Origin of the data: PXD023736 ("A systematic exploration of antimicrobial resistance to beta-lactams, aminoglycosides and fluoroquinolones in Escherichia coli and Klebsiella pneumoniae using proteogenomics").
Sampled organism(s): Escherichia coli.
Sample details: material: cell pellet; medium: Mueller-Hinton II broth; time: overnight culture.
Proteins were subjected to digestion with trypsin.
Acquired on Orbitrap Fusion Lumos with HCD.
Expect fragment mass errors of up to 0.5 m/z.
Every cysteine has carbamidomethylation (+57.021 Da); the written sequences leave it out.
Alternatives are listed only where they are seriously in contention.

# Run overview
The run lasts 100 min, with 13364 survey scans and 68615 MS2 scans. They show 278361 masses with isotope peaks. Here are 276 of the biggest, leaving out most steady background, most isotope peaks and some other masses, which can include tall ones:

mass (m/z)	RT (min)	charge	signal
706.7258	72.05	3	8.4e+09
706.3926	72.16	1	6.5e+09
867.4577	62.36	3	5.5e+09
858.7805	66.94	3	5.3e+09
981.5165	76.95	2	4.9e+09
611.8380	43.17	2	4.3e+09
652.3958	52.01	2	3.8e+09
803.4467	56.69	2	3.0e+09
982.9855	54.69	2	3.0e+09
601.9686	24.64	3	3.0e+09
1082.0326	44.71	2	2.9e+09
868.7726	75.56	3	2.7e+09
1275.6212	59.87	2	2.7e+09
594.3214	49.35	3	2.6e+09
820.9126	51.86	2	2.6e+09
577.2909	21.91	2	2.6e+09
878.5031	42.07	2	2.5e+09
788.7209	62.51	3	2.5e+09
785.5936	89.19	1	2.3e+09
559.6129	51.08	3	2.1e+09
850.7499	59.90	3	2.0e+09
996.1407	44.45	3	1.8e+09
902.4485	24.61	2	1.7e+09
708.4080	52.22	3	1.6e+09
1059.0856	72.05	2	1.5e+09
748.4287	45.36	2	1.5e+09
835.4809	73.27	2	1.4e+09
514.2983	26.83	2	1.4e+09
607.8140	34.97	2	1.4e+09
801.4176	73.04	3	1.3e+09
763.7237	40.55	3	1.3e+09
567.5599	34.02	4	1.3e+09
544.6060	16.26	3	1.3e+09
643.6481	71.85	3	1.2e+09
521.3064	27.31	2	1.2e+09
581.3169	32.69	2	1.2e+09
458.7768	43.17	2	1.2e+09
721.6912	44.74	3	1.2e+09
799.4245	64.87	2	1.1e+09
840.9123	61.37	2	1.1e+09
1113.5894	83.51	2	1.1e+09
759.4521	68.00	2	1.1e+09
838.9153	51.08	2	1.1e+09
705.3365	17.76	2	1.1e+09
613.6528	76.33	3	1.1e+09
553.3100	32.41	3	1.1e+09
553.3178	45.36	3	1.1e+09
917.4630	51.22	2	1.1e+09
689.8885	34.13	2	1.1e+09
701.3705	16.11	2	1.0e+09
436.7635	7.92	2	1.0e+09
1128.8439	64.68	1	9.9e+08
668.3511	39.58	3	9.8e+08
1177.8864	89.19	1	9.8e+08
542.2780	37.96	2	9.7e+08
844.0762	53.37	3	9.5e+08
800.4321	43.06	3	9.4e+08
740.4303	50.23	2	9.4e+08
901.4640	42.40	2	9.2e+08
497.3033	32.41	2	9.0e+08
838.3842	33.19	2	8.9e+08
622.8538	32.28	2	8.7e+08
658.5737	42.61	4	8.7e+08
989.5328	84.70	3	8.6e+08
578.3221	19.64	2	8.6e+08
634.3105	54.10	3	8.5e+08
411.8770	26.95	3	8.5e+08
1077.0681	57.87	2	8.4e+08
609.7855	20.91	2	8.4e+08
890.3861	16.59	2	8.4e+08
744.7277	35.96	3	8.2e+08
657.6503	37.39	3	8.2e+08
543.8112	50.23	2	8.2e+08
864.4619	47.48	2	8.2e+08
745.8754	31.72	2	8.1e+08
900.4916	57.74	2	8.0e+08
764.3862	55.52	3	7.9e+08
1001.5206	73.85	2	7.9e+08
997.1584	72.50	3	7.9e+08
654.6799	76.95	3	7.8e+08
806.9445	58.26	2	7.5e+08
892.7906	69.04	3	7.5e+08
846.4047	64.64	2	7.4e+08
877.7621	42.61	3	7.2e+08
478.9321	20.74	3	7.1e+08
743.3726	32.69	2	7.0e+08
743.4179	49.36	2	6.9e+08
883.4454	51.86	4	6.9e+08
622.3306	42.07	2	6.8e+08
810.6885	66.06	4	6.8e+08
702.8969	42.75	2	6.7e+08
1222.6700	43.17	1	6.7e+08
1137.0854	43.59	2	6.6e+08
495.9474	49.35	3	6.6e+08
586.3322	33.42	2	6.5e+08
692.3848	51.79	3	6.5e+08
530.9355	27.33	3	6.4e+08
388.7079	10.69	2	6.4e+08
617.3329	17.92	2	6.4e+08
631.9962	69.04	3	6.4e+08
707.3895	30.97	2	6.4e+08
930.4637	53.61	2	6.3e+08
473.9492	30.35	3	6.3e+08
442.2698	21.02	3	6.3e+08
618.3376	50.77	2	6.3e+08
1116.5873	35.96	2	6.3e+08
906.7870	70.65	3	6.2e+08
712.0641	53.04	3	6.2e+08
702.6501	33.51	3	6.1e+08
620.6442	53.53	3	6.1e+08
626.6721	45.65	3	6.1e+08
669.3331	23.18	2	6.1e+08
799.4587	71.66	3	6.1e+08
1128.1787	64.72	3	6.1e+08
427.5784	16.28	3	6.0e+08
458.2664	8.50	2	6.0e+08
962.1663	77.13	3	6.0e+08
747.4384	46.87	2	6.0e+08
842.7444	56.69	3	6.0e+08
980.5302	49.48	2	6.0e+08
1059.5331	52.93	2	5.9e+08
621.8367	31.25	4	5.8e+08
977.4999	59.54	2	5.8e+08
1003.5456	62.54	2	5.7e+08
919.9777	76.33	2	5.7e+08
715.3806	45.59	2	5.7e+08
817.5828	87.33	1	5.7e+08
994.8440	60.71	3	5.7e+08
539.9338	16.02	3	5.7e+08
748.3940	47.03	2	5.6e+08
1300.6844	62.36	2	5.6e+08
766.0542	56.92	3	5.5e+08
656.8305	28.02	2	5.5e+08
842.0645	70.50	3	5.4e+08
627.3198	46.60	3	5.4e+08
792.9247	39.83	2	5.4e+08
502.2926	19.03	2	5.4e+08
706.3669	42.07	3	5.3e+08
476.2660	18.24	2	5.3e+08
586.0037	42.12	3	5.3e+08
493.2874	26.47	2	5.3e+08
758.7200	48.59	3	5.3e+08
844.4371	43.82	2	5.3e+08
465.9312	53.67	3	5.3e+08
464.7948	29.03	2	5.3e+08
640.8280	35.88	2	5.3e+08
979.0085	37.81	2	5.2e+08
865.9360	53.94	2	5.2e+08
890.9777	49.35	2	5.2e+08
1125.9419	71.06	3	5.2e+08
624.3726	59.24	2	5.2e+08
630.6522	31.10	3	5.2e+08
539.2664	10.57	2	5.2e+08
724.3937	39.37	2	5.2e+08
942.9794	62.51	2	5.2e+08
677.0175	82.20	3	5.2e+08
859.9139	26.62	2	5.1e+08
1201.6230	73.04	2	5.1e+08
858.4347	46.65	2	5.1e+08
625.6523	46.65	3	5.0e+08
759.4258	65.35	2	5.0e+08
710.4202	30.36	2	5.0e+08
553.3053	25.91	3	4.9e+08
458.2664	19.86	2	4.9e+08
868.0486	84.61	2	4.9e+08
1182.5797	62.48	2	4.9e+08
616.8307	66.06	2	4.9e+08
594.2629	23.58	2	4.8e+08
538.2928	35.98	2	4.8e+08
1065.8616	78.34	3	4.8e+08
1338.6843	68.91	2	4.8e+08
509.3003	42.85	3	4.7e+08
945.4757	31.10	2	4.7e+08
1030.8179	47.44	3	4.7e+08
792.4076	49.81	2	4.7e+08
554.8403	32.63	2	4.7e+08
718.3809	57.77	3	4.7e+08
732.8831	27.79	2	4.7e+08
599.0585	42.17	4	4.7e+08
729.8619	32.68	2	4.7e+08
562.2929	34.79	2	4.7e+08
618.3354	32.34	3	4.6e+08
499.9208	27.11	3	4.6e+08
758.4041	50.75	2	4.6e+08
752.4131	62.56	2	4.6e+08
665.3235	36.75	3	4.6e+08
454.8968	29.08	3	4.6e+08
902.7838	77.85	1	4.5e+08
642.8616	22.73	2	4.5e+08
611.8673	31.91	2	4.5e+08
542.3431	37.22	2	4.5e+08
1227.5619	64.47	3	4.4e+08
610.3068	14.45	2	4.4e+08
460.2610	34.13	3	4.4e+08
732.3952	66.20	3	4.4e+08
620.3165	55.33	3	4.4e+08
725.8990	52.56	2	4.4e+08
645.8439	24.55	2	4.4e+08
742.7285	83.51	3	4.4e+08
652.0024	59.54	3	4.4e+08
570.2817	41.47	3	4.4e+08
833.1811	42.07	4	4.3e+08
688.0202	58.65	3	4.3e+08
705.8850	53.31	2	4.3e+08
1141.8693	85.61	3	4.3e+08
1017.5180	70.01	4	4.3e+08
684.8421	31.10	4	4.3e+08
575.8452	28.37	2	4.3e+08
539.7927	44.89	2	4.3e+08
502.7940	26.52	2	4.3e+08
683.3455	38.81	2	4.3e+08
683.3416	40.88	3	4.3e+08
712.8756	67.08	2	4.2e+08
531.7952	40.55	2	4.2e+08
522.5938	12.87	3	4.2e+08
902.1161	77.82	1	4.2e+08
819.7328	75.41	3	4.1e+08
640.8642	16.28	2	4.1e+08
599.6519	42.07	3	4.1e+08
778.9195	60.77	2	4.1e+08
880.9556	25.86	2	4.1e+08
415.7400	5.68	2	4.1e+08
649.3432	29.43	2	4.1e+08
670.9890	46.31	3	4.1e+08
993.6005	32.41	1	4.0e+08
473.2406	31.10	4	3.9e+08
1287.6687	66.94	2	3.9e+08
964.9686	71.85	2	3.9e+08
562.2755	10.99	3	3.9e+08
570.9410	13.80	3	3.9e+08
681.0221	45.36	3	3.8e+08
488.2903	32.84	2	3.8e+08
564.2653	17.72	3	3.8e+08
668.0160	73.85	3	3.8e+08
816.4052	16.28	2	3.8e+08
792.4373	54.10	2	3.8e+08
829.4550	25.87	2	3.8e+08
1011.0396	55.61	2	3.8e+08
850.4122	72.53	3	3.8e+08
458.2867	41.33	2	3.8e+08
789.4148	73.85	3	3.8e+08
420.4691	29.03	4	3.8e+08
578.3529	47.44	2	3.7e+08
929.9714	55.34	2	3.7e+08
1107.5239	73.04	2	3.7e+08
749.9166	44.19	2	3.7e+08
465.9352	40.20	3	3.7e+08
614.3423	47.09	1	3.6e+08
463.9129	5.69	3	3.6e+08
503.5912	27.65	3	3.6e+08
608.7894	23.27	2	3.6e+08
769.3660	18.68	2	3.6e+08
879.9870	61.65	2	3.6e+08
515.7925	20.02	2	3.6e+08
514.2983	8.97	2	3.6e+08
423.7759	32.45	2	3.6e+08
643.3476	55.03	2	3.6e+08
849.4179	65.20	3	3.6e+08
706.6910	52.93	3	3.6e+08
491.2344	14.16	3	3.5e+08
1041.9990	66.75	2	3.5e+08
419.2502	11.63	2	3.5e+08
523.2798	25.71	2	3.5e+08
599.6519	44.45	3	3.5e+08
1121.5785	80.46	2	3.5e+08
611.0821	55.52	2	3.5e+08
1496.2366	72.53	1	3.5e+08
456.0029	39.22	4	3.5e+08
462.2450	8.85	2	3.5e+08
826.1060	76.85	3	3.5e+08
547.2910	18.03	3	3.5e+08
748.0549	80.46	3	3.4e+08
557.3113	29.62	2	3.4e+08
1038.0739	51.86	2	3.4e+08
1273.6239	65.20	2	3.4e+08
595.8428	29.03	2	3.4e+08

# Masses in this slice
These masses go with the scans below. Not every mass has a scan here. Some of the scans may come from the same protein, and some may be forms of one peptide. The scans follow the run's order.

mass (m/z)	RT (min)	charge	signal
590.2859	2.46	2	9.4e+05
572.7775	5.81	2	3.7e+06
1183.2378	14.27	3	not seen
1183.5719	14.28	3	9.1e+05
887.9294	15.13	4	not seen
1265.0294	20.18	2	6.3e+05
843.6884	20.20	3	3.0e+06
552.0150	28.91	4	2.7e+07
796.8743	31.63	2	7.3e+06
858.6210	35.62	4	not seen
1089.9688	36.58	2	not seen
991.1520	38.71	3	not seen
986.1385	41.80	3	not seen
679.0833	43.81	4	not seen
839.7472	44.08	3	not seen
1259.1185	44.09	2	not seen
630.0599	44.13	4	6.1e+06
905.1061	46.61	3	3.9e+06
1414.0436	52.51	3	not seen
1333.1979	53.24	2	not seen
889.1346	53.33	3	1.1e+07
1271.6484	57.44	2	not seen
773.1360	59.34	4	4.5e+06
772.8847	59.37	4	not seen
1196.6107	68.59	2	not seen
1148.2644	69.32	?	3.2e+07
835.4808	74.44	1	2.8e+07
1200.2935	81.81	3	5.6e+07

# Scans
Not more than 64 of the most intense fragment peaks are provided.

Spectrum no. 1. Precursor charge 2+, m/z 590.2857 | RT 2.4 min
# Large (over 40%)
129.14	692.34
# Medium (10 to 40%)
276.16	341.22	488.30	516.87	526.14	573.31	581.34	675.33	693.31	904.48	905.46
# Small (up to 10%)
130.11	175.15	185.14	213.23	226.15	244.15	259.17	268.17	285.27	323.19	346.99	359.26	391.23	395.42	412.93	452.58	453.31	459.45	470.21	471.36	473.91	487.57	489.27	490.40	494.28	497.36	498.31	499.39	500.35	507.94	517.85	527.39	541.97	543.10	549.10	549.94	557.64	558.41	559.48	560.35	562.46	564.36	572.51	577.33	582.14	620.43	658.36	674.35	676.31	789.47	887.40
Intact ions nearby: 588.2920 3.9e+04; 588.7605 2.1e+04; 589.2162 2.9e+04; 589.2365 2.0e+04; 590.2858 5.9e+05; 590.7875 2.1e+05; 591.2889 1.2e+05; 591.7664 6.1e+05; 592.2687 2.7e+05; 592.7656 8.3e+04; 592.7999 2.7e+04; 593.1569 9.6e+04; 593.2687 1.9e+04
What each peak is:
129.14,a1
226.15,b2-H2O
244.15,b2
259.17,y2-NH3
276.16,y2
391.23,y3
470.21,y4-H2O
471.36,y4-H2O 13C
488.30,y4 or b4-H2O
560.35,b5-NH3
577.33,b5
581.34,p-H2O++
675.33,b6-NH3
676.31,b6-NH3 13C
692.34,b6
693.31,b6 13C
789.47,b7
887.40,b8-NH3
904.48,b8
905.46,b8 13C
Sequence: RSYVAN(deam)PDEK
Chance of being right: 75%

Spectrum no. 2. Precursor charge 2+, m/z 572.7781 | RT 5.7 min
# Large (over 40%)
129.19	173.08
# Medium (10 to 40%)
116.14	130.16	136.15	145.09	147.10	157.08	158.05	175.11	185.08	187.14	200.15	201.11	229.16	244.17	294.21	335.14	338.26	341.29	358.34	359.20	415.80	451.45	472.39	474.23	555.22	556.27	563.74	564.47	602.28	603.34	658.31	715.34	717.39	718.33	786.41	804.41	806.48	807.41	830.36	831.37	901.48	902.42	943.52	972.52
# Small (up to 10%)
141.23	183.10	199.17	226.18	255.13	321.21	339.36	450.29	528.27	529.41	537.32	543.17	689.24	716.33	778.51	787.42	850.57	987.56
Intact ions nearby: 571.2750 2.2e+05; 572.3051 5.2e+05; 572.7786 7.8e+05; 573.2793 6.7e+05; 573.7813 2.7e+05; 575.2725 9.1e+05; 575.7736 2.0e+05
What each peak is:
116.14,y1
145.09,a2
173.08,b2
226.18,b3-H2O or y2-H2O
244.17,y2 or b3
341.29,b4
359.20,y3
451.45,y9++
563.74,p-H2O++
602.28,y6-H2O
717.39,y7
718.33,y7 13C
786.41,b9
804.41,y8
901.48,y9
902.42,y9 13C
972.52,y10
Sequence: TAAPSPSSSDKP
Chance of being right: 99%
Source protein: Sec-independent protein translocase protein TatB (tatB, P69426)

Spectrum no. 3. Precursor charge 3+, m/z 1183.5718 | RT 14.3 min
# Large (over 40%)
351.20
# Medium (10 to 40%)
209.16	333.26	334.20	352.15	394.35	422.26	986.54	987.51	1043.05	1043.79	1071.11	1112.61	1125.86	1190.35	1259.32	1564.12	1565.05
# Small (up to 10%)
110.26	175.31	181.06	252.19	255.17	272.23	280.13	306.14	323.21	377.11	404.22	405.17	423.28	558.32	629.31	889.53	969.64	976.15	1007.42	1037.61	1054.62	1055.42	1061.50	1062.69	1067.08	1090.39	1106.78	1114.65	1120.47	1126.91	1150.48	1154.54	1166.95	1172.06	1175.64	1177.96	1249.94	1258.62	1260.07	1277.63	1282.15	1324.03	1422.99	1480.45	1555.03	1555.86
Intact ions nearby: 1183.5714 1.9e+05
What each peak is:
110.26,imm H
175.31,y1
255.17,y2-NH3
272.23,y2
323.21,a3
333.26,b3-H2O
334.20,b3-NH3
351.20,b3
352.15,b3 13C
394.35,a4
404.22,b4-H2O
405.17,b4-NH3
422.26,b4
423.28,b4 13C
558.32,y5
629.31,y6
889.53,y8
986.54,y9
987.51,y9 13C
1043.05,y28+++
1054.62,y18++
1090.39,y19++
1112.61,y30+++
1114.65,y10
1125.86,y20++
1150.48,y31+++
1190.35,y21++
1258.62,y22++
1277.63,y11
1422.99,y25++
1564.12,y28++
Sequence: VNHAPANAQEHEAARPSPQHQYQPPYASAQPR at M+1
Chance of being right: 40%
Other possibilities: VNHAPAN(deam)AQEHEAARPSPQHQYQPPYASAQPR, 15%; VNHAPANAQ(deam)EHEAARPSPQHQYQPPYASAQPR, 10%; VNHAPANAQEHEAARPSPQ(deam)HQYQPPYASAQPR, 10%
Source protein: Cell division protein ZipA (zipA, Q8X492), if the peptide is right

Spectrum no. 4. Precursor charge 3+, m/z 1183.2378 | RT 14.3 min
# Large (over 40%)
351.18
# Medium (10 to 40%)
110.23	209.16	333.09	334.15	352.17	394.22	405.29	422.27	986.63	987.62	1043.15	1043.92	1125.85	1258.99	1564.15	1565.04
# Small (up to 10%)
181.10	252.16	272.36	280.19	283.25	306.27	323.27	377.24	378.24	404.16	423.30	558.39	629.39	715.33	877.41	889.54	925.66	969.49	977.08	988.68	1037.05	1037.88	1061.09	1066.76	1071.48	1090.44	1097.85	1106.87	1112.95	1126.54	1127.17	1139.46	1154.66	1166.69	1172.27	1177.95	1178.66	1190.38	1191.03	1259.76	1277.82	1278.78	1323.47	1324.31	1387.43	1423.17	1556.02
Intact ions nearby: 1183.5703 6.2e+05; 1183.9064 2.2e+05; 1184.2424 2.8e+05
What each peak is:
110.23,imm H
272.36,y2
323.27,a3
333.09,b3-H2O
334.15,b3-NH3
351.18,b3
352.17,b3 13C
394.22,a4
404.16,b4-H2O
405.29,b4-NH3
422.27,b4
423.30,b4 13C
558.39,y5
629.39,y6
889.54,y8
969.49,y9-NH3
986.63,y9
987.62,y9 13C
1043.15,y28+++
1066.76,y29+++
1125.85,y20++
1127.17,b21-H2O++
1190.38,y21++
1258.99,y22++
1277.82,y11
1278.78,y11 13C
1323.47,y23++
1387.43,y24++
1564.15,y28++
Sequence: VNHAPANAQEHEAARPSPQHQYQPPYASAQPR
Chance of being right: 90%
Source protein: Cell division protein ZipA (zipA, Q8X492)

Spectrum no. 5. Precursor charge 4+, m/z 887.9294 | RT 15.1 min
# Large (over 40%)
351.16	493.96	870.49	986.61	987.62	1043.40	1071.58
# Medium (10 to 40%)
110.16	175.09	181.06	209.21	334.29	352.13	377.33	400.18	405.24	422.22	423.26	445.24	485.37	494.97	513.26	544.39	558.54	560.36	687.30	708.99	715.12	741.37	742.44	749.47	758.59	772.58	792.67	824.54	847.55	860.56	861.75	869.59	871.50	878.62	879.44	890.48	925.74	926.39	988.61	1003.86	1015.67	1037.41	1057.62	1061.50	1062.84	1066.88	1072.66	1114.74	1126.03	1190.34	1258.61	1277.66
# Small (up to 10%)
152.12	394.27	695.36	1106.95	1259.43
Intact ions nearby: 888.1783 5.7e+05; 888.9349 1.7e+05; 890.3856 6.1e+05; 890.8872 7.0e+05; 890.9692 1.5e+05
What each peak is:
110.16,imm H
175.09,y1
351.16,b3
394.27,a4
400.18,y3
405.24,b4-NH3
422.22,b4
445.24,y8++
493.96,y9++
687.30,b7-NH3
847.55,b16++
986.61,y9
987.62,y9 13C
1126.03,y20++
1190.34,y21++
1258.61,y22++
1277.66,y11
Sequence: VNHAPANAQEHEAARPSPQHQYQPPYASAQPR at M+1
Chance of being right: 55%
Other possibilities: VNHAPANAQEHEAARPSPQ(deam)HQYQPPYASAQPR, 10%; VNHAPANAQEHEAARPSPQHQ(deam)YQPPYASAQPR, 10%; VNHAPAN(deam)AQEHEAARPSPQHQYQPPYASAQPR, 5%
Source protein: Cell division protein ZipA (zipA, Q8X492), if the peptide is right

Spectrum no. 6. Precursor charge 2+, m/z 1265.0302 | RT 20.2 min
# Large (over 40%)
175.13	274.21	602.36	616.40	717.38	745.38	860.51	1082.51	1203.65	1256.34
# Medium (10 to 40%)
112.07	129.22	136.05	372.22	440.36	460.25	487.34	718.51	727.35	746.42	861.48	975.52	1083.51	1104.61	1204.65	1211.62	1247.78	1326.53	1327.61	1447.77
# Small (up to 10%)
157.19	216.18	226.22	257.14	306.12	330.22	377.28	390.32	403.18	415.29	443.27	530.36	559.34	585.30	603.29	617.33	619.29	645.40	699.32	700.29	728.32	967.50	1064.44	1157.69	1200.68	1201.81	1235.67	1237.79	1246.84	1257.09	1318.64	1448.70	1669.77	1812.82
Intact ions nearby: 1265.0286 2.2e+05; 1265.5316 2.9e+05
What each peak is:
136.05,imm Y
157.19,y1-H2O
175.13,y1
216.18,b2
257.14,y2-NH3
274.21,y2
372.22,b3
403.18,y3
443.27,y4-NH3
460.25,y4
487.34,b4
559.34,y5
585.30,b5-NH3
602.36,b5
603.29,b5 13C
616.40,y6
617.33,y6 13C
699.32,b6-H2O
717.38,b6
718.51,b6 13C
727.35,y7-H2O
745.38,y7
746.42,y7 13C
860.51,y8
861.48,y8 13C
967.50,b8
975.52,y9
1064.44,b9-H2O
1082.51,b9
1083.51,b9 13C
1104.61,y10
1157.69,y20++
1203.65,y11
1204.65,y11 13C
1211.62,b10
1256.34,p-H2O++
1318.64,y12
1326.53,b11
1327.61,b11 13C
1447.77,y13
1448.70,y13 13C
1669.77,b14
1812.82,y16
Sequence: SKRDDDSYDEDVEDDEGVGEVR
Chance of being right: 99%
Source protein: Cell division protein ZipA (zipA, Q8X492)

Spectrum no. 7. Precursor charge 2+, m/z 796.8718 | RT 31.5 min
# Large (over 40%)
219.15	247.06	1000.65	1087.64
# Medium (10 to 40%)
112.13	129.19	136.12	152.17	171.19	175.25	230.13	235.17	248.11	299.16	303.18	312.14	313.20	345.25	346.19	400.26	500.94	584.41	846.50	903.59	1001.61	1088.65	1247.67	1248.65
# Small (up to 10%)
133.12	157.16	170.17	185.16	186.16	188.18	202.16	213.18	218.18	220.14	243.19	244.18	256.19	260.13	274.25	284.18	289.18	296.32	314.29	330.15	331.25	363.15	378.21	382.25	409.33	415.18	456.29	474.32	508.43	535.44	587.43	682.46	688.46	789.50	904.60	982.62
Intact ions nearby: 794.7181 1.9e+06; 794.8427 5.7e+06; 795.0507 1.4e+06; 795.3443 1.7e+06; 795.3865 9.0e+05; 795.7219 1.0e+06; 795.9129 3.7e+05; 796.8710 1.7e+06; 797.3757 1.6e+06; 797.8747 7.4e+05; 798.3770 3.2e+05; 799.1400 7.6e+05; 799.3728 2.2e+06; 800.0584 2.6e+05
What each peak is:
157.16,y1-H2O
175.25,y1
219.15,a2
230.13,b2-NH3
247.06,b2
256.19,y2-H2O
274.25,y2
345.25,y3
346.19,b3
456.29,y4-H2O
474.32,y4
500.94,y10++
535.44,y11-H2O++
587.43,y5
688.46,y6
789.50,y7
846.50,y8
903.59,y9
904.60,y9 13C
982.62,y10-H2O
1000.65,y10
1001.61,y10 13C
1087.64,y11
1088.65,y11 13C
1247.67,y12
Sequence: DMVCSPGGTTIEAVR
Chance of being right: 99%
Source protein: Pyrroline-5-carboxylate reductase (proC, P0A9L8)

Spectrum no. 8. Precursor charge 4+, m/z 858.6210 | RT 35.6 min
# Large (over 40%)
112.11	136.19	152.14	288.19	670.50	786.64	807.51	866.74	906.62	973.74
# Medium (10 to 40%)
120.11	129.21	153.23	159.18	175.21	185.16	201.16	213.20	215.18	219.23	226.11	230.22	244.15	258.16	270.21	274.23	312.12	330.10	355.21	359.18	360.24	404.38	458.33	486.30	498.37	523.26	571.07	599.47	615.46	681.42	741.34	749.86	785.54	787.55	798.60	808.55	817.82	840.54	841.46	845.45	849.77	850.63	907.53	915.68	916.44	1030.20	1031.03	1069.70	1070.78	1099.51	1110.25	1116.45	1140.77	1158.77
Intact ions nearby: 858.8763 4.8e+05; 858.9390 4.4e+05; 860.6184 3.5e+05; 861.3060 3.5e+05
What each peak is:
159.18,imm W
175.21,y1
274.23,y2
359.18,b3-NH3
523.26,b8++
786.64,y14++
866.74,y15++
916.44,y16++
973.74,y17++
1030.20,y18++ or b17++
1110.25,y19++
1116.45,b9
1158.77,y20++ or y9
Sequence: QSCQHCEDAPCIDVCPTGASWRDEQGIVR
Chance of being right: 90%
Source protein: Uncharacterized ferredoxin-like protein YdhX (ydhX, Q8X616)

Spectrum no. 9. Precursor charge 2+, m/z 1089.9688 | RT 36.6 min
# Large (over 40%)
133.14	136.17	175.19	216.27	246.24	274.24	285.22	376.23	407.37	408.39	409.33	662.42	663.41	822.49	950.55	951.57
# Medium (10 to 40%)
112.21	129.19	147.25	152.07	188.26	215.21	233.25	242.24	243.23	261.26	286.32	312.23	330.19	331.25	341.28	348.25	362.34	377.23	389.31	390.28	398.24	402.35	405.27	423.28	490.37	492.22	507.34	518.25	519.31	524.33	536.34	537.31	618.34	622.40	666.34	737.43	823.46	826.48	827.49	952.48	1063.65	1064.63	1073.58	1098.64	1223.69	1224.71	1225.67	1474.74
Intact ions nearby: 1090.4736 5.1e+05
What each peak is:
136.17,imm Y
175.19,y1
188.26,a2
216.27,b2
274.24,y2
348.25,a3
376.23,b3
377.23,b3 13C
402.35,y3
518.25,a5
662.42,y5
737.43,y12++
822.49,y6
823.46,y6 13C
950.55,y8
1063.65,y9
1223.69,y10
Sequence: SQCIGCSYCIGACPYQVR
Chance of being right: 99%
Source protein: Uncharacterized ferredoxin-like protein YdhX (ydhX, Q8X616)

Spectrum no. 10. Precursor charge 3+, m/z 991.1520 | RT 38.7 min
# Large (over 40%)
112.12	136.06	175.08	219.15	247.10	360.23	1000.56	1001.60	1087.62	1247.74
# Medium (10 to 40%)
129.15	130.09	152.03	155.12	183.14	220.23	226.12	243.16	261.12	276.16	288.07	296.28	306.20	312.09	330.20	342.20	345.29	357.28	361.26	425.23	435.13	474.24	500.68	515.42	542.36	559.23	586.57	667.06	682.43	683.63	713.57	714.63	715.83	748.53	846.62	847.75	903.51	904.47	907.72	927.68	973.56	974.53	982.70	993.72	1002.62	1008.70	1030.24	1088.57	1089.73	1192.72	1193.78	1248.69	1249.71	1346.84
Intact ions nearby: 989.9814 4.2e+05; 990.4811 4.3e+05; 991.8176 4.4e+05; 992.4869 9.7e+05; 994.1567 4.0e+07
Relative to scan 7, this peptide measures about 1378.71 Da heavier. The peaks in common include scan 7's y1, y3, y4, y8, y9, y10, y11 and y12.
What each peak is:
175.08,y1
219.15,a2
247.10,b2
342.20,b3-H2O
345.29,y3
360.23,b3
361.26,b3 13C
474.24,y4
846.62,y8
903.51,y9
904.47,y9 13C
1000.56,y10
1001.60,y10 13C
1030.24,y20++
1087.62,y11
1088.57,y11 13C
1247.74,y12
1248.69,y12 13C
1346.84,y13
Sequence: M(ox)VLETGEHPGALKDMVCSPGGTTIEAVR
Chance of being right: 90%
Source protein: Pyrroline-5-carboxylate reductase (proC, P0A9L8)

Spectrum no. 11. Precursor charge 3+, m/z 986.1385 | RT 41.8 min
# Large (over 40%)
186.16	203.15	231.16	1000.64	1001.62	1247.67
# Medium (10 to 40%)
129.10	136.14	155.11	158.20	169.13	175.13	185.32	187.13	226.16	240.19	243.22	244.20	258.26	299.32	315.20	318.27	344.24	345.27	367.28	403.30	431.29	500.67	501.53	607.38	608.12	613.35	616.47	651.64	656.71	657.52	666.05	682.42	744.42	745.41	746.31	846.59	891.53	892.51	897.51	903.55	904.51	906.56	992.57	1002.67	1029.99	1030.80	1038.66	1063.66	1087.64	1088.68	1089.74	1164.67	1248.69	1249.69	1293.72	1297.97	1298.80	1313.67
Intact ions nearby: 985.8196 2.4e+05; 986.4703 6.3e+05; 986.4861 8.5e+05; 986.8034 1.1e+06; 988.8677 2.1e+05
What each peak is:
158.20,y1-NH3
175.13,y1
203.15,a2
231.16,b2
344.24,b3
345.27,y3
613.35,b6-H2O
682.42,b13++
846.59,y8
897.51,b8
903.55,y9
904.51,y9 13C
1000.64,y10
1001.62,y10 13C
1029.99,y20++
1087.64,y11
1088.68,y11 13C
1247.67,y12
1248.69,y12 13C
Sequence: MVLETGEHPGALKDMVCSPGGTTIEAVR at M+1
Chance of being right: 35%
Source protein: Pyrroline-5-carboxylate reductase (proC, P0A9L8), if the peptide is right

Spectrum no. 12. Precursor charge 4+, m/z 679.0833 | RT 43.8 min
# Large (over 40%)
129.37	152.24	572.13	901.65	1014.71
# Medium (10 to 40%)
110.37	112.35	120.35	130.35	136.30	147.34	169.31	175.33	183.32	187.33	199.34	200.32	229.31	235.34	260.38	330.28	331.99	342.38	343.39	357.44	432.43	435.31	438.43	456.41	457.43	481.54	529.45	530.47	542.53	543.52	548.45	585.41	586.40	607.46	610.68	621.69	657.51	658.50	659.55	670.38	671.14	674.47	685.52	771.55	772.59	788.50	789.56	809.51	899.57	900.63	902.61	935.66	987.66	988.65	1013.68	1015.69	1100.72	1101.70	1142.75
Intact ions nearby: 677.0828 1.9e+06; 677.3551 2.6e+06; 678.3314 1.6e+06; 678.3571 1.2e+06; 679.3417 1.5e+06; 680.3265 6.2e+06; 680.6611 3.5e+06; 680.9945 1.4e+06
What each peak is:
147.34,y1
200.32,b2
260.38,y2
342.38,b4
357.44,y3
542.53,y5
543.52,y5 13C
607.46,b6
657.51,y6
771.55,y7-NH3
788.50,y7
789.56,y7 13C
809.51,b8
899.57,b17++ or y8-NH3
987.66,y9
1100.72,y10
1101.70,y10 13C
Sequence: AQAAHQMATCAMNNILAQMN(deam)GKPLK
Chance of being right: 85%
Source protein: Type II NADH:quinone oxidoreductase (ndh, P00393)

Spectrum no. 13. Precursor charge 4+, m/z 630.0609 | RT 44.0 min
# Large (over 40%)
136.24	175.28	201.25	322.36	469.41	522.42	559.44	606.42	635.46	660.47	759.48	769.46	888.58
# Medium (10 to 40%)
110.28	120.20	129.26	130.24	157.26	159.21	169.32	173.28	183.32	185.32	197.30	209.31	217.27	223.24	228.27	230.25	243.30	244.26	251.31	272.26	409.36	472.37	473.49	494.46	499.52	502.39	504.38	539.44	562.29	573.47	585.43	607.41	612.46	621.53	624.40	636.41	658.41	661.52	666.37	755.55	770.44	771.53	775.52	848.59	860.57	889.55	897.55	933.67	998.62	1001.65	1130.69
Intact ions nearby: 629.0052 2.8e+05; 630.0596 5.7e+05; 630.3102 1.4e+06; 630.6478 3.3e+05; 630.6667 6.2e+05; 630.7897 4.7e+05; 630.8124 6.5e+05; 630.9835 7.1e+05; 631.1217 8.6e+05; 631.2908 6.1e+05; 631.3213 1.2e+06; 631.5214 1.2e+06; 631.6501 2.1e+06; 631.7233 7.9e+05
What each peak is:
110.28,imm H
120.20,imm F
136.24,imm Y
157.26,y1-H2O
173.28,a2
175.28,y1
183.32,b2-H2O
201.25,b2
322.36,y2
469.41,y3
504.38,b5-H2O
522.42,b5
606.42,y4
621.53,y9++
635.46,b6
636.41,b6 13C
666.37,y16+++
769.46,y5
770.44,y5 13C
897.55,y6
998.62,y7
Sequence: LSIAHIPVTDNDNETQYHFFR
Chance of being right: 99%
Source protein: Uncharacterized ferredoxin-like protein YdhX (ydhX, Q8X616)

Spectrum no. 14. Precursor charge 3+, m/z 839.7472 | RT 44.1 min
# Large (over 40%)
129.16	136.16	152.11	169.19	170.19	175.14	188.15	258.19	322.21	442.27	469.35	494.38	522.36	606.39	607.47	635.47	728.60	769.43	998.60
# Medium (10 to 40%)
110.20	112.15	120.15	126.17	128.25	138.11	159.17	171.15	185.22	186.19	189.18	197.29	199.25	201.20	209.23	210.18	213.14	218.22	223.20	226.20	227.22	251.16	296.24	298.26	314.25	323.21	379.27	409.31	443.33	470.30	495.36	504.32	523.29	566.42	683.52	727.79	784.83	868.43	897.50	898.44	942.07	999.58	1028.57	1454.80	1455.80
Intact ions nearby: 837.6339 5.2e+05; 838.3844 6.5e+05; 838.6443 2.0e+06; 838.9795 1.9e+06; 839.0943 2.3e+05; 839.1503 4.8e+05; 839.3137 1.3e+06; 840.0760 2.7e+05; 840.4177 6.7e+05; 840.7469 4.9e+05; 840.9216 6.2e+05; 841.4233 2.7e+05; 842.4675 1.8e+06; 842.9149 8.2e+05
The same neutral mass as scan 13, at another charge and at about the same time. Shared peaks include that scan's b5, b6, y1, y2, y3, y4, y5 and y6.
What each peak is:
110.20,imm H
120.15,imm F
136.16,imm Y
175.14,y1
201.20,b2
296.24,b3-H2O
314.25,b3
322.21,y2
469.35,y3
504.32,b5-H2O
522.36,b5
523.29,b5 13C
606.39,y4
635.47,b6
769.43,y5
897.50,y6
898.44,y6 13C
942.07,y15++
998.60,y7 or y16++
Sequence: LSIAHIPVTDNDNETQYHFFR
Chance of being right: 99%
Source protein: Uncharacterized ferredoxin-like protein YdhX (ydhX, Q8X616)

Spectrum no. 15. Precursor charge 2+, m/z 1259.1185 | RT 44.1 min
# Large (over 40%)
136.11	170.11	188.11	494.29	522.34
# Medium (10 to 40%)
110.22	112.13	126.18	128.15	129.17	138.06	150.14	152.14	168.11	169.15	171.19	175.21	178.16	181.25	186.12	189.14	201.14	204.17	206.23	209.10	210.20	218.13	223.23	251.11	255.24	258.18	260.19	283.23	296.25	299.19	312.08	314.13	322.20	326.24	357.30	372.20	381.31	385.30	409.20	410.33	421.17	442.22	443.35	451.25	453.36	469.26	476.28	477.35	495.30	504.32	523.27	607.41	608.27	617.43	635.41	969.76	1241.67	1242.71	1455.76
Same neutral mass as scan 14, at another charge and at about the same time. The peaks in common include that scan's b2, b3, b5, b6, y1, y2 and y3.
What each peak is:
110.22,imm H
136.11,imm Y
175.21,y1
201.14,b2
296.25,b3-H2O
314.13,b3
322.20,y2
357.30,a4
385.30,b4
451.25,y3-H2O
469.26,y3
494.29,a5
504.32,b5-H2O
522.34,b5
523.27,b5 13C
607.41,a6
617.43,b6-H2O
635.41,b6
1241.67,y9
1242.71,y9 13C
Sequence: LSIAHIPVTDNDNETQYHFFR
Chance of being right: 90%
Source protein: Uncharacterized ferredoxin-like protein YdhX (ydhX, Q8X616)

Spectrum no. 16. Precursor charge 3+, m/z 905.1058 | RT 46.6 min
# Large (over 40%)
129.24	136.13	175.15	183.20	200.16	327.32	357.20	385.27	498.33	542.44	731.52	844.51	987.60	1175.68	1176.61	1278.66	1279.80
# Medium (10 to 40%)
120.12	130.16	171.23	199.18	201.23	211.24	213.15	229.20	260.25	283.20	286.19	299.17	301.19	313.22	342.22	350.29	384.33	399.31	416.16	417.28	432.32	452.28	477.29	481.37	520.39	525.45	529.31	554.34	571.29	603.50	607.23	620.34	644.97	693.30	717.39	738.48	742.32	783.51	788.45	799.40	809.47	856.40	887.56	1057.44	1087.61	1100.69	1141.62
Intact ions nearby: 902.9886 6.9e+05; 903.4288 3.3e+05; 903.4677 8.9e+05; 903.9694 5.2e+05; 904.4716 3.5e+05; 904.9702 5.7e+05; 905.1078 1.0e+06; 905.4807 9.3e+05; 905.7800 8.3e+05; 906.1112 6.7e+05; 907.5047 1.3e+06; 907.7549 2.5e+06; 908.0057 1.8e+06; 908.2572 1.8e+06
The same neutral mass as scan 12, in a different charge state, but 3 min later. The peaks in common include scan 12's b4, b8, y2, y3, y5, y7, y9 and y10.
What each peak is:
129.24,y1-H2O
200.16,b2
260.25,y2
342.22,b4
357.20,y3
481.37,y13+++
542.44,y5
571.29,b11++
607.23,b6 or y11++
738.48,b7
788.45,y7
809.47,b8
856.40,b24+++
987.60,y9
1100.69,y10
1141.62,b11
Sequence: AQAAHQMATCAMNNILAQMN(deam)GKPLK
Chance of being right: 98%
Source protein: Type II NADH:quinone oxidoreductase (ndh, P00393)

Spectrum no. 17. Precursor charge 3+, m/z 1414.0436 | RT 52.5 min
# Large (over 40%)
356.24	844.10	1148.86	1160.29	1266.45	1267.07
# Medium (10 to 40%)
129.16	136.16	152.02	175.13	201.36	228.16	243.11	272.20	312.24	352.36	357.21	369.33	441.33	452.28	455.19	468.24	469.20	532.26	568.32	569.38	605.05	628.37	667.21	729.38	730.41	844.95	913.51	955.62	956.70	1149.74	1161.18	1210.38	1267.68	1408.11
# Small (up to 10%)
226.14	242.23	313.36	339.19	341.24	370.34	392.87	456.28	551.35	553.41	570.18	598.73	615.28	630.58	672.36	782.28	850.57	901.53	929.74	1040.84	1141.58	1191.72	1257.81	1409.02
What each peak is:
136.16,imm Y
175.13,y1
228.16,b2
272.20,y2
339.19,b3-NH3
356.24,b3
357.21,b3 13C
369.33,y3
370.34,y3 13C
441.33,a4
452.28,b4-NH3
468.24,y4
469.20,b4
551.35,b5-NH3
568.32,b5
605.05,y11++
615.28,y5
672.36,y6
729.38,y7
730.41,y7 13C
844.10,y15++
901.53,y16++
955.62,y9
956.70,y9 13C
1148.86,y31+++
1160.29,y21++
1266.45,y23++
1408.11,p-H2O+++
Sequence: INQLVVEPTLQTTRDPDIYAIGDCASCPRPEGGFVPPR at M+1
Chance of being right: 98%
Source protein: Type II NADH:quinone oxidoreductase (ndh, P00393)

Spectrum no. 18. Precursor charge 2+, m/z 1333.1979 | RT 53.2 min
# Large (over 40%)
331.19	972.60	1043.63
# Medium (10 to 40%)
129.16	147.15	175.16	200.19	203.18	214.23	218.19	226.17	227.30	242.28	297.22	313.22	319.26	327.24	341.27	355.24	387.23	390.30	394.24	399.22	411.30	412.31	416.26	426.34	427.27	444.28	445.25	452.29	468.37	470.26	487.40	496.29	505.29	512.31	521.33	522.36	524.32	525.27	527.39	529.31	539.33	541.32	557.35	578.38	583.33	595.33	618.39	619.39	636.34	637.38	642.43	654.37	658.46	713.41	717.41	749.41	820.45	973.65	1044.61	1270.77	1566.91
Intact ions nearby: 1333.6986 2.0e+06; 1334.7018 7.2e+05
What each peak is:
129.16,y1-H2O
147.15,y1
175.16,a2
200.19,y2-H2O
203.18,b2
218.19,y2
313.22,b3-H2O
319.26,y3
331.19,b3
390.30,y4
416.26,a4
426.34,b4-H2O
444.28,b4
445.25,b4 13C
487.40,y5-H2O
505.29,y5
529.31,a5
539.33,b5-H2O
557.35,b5
618.39,y6
654.37,b6-H2O
717.41,y7
972.60,y10
973.65,y10 13C
1043.63,y11
1044.61,y11 13C
1270.77,y13
1566.91,y16
Sequence: MAQILDTTPQPAQNIAPSAVIDATAK
Chance of being right: 99%
Source protein: UDP-3-O-(3-hydroxymyristoyl)glucosamine N-acyltransferase (lpxD, P65323)

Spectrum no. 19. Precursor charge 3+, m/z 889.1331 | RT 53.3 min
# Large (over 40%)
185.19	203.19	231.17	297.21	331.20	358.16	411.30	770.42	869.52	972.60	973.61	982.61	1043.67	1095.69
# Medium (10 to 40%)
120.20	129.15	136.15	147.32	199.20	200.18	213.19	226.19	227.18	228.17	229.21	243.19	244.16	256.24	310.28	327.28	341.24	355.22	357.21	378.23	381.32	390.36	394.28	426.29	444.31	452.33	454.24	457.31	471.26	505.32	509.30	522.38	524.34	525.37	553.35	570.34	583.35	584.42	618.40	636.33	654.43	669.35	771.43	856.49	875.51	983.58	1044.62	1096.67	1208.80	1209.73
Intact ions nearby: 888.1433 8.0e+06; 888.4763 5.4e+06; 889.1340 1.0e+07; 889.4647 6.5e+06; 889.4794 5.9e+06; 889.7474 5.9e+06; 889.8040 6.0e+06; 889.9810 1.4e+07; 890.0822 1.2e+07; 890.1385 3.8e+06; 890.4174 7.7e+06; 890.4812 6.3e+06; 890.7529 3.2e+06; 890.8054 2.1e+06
The same neutral mass as scan 18, at another charge and at about the same time. Recurring here: that scan's b3, b4, y1, y4, y5, y6, y10 and y11.
What each peak is:
129.15,y1-H2O
147.32,y1
200.18,y2-H2O
203.19,b2
331.20,b3
390.36,y4
426.29,b4-H2O
444.31,b4
505.32,y5
522.38,y11++
618.40,y6
636.33,y13++
654.43,b6-H2O
856.49,b8-H2O
875.51,y9
972.60,y10
973.61,y10 13C
1043.67,y11
1044.62,y11 13C
Sequence: MAQILDTTPQPAQNIAPSAVIDATAK
Chance of being right: 90%
Source protein: UDP-3-O-(3-hydroxymyristoyl)glucosamine N-acyltransferase (lpxD, P65323)

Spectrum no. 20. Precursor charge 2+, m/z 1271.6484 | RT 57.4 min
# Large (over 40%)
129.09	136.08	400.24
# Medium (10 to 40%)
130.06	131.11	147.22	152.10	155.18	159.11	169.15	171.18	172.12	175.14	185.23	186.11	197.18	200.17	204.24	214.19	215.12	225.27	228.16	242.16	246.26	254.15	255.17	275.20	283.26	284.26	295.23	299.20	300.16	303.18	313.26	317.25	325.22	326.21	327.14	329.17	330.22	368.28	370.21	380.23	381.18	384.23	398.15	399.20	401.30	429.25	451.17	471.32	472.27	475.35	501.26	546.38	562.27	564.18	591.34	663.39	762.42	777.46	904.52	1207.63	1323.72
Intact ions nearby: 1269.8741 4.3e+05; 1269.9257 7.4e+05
What each peak is:
129.09,y1-H2O
136.08,imm Y
147.22,y1
214.19,a2
228.16,y2-H2O
242.16,b2
246.26,y2
295.23,b3-H2O
303.18,y3
313.26,b3
400.24,y4
401.30,y4 13C
501.26,y5
591.34,b5
762.42,y7
777.46,a7
904.52,b8
1207.63,y23++
1323.72,y13
Sequence: KIAYDTLVMALGSTSNDFNTPGVK
Chance of being right: 99%
Source protein: Type II NADH:quinone oxidoreductase (ndh, P00393)

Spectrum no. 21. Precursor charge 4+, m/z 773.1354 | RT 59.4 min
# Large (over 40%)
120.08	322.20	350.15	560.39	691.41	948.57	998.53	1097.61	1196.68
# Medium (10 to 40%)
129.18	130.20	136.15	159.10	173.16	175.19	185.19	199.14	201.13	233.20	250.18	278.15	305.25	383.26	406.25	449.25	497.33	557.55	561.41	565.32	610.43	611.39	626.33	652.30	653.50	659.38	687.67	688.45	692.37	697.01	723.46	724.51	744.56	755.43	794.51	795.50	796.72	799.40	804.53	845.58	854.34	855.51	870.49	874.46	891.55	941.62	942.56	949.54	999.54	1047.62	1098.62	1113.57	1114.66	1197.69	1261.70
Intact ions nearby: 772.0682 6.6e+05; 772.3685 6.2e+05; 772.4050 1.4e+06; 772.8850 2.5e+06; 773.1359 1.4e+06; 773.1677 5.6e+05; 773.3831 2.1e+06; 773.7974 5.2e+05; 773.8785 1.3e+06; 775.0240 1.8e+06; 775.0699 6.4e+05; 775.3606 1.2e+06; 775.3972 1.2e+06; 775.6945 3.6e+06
What each peak is:
120.08,imm F
136.15,imm Y
175.19,y1
250.18,a2
278.15,b2
406.25,b3
560.39,y5
561.41,y5 13C
691.41,y6
692.37,y6 13C
697.01,b12++
804.53,y7
854.34,b15++
874.46,y8-NH3
891.55,y8
948.57,y9
998.53,y19++
1047.62,y10
1196.68,y23++
Sequence: NYQYKDHGSLVSLSNFSTVGSLMGNLTR at M+1
Chance of being right: 85%
Other possibilities: NYQYKDHGSLVSLSN(deam)FSTVGSLMGNLTR, 15%
Source protein: Type II NADH:quinone oxidoreductase (ndh, P00393)

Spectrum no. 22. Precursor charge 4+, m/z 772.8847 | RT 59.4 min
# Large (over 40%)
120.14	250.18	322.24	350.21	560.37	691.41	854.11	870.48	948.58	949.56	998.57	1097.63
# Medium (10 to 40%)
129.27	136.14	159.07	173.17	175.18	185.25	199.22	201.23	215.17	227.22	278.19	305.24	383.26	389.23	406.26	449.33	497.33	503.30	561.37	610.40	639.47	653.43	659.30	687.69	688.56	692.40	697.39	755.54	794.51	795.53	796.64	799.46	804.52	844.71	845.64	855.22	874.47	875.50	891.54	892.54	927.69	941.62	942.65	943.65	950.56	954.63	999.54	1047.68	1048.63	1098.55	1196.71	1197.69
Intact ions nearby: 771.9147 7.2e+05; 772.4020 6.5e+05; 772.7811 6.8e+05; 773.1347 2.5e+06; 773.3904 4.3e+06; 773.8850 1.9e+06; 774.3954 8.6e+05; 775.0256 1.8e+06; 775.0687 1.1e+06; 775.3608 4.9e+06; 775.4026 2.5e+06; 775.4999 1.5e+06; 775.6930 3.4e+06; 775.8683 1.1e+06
What each peak is:
120.14,imm F
136.14,imm Y
175.18,y1
250.18,a2
278.19,b2
389.23,y3 or b3-NH3
406.26,b3
503.30,y4
560.37,y5
561.37,y5 13C
653.43,b11++
691.41,y6
692.40,y6 13C
697.39,b5
804.52,y7
854.11,b15++
874.47,y8-NH3
875.50,y8-NH3 13C
891.54,y8
927.69,b16++
948.58,y9
998.57,y19++
1047.68,y10
1048.63,y10 13C
1196.71,y23++
Sequence: NYQYKDHGSLVSLSNFSTVGSLMGNLTR
Chance of being right: 99%
Source protein: Type II NADH:quinone oxidoreductase (ndh, P00393)

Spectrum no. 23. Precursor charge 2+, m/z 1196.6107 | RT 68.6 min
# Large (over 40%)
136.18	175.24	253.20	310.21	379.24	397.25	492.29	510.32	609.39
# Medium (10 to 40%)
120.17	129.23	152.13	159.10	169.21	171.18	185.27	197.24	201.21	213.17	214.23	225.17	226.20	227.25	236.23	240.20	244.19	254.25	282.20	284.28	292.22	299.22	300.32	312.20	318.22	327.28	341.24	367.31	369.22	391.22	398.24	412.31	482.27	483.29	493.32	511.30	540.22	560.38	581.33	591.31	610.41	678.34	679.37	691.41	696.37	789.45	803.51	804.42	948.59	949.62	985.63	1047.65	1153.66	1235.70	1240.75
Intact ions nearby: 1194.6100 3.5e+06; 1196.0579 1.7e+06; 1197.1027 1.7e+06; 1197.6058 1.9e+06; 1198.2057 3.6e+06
Relative to scan 22, the neutral mass is about 696.30 Da lighter. Recurring here: scan 22's y1, y5, y6, y7, y9 and y10.
What each peak is:
120.17,imm F
175.24,y1
225.17,a2
253.20,b2
282.20,a3
292.22,b3-H2O
310.21,b3
369.22,a4
379.24,b4-H2O
397.25,b4
492.29,b5-H2O
510.32,b5
511.30,b5 13C
560.38,y5
581.33,a6
591.31,b6-H2O
609.39,b6
610.41,b6 13C
678.34,b7-H2O
691.41,y6
696.37,b7
804.42,y7
948.59,y9
949.62,y9 13C
1047.65,y10
1235.70,y12
Sequence: DHGSLVSLSNFSTVGSLMGNLTR
Chance of being right: 90%
Source protein: Type II NADH:quinone oxidoreductase (ndh, P00393)

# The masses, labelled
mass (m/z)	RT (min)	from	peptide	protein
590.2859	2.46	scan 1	RSYVAN(deam)PDEK (uncertain)	-
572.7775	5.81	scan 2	TAAPSPSSSDKP	tatB
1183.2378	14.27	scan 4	VNHAPANAQEHEAARPSPQHQYQPPYASAQPR	zipA
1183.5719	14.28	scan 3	VNHAPANAQEHEAARPSPQHQYQPPYASAQPR at M+1 (only a guess)	zipA, if the peptide is right
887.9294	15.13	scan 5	VNHAPANAQEHEAARPSPQHQYQPPYASAQPR at M+1 (uncertain)	zipA, if the peptide is right
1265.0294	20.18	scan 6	SKRDDDSYDEDVEDDEGVGEVR	zipA
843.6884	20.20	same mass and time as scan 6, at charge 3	SKRDDDSYDEDVEDDEGVGEVR	zipA
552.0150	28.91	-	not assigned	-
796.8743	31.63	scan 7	DMVCSPGGTTIEAVR	proC
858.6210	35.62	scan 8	QSCQHCEDAPCIDVCPTGASWRDEQGIVR	ydhX
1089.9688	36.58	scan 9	SQCIGCSYCIGACPYQVR	ydhX
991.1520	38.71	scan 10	M(ox)VLETGEHPGALKDMVCSPGGTTIEAVR	proC
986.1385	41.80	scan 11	MVLETGEHPGALKDMVCSPGGTTIEAVR at M+1 (only a guess)	proC, if the peptide is right
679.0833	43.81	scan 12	AQAAHQMATCAMNNILAQMN(deam)GKPLK	ndh
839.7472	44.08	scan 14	LSIAHIPVTDNDNETQYHFFR	ydhX
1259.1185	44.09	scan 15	LSIAHIPVTDNDNETQYHFFR	ydhX
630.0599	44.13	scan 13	LSIAHIPVTDNDNETQYHFFR	ydhX
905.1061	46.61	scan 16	AQAAHQMATCAMNNILAQMN(deam)GKPLK	ndh
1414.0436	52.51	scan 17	INQLVVEPTLQTTRDPDIYAIGDCASCPRPEGGFVPPR at M+1	ndh
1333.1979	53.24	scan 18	MAQILDTTPQPAQNIAPSAVIDATAK	lpxD
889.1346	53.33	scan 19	MAQILDTTPQPAQNIAPSAVIDATAK	lpxD
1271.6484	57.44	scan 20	KIAYDTLVMALGSTSNDFNTPGVK	ndh
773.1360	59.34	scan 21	NYQYKDHGSLVSLSNFSTVGSLMGNLTR at M+1	ndh
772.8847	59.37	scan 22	NYQYKDHGSLVSLSNFSTVGSLMGNLTR	ndh
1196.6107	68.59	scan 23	DHGSLVSLSNFSTVGSLMGNLTR	ndh
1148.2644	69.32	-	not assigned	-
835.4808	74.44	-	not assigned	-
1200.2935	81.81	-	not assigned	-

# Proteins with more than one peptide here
- Scans 4 and 6: 2 peptides of Cell division protein ZipA (zipA, Q8X492). These scans cover residues 46-67 and 71-102 of its 328 residues. Scans 3 and 5 may belong here too.
- Scans 7 and 10: 2 peptides of Pyrroline-5-carboxylate reductase (proC, P0A9L8). These scans cover residues 214-241 of its 269 residues. Scan 11 may belong here too.
- Scans 8, 9, 13, 14 and 15: 3 peptides of Uncharacterized ferredoxin-like protein YdhX (ydhX, Q8X616). These scans cover residues 69-118 and 122-139 of its 222 residues.
- Scans 12, 16, 17, 20, 21, 22 and 23: 5 peptides of Type II NADH:quinone oxidoreductase (ndh, P00393). These scans cover residues 112-135 and 293-383 of its 434 residues.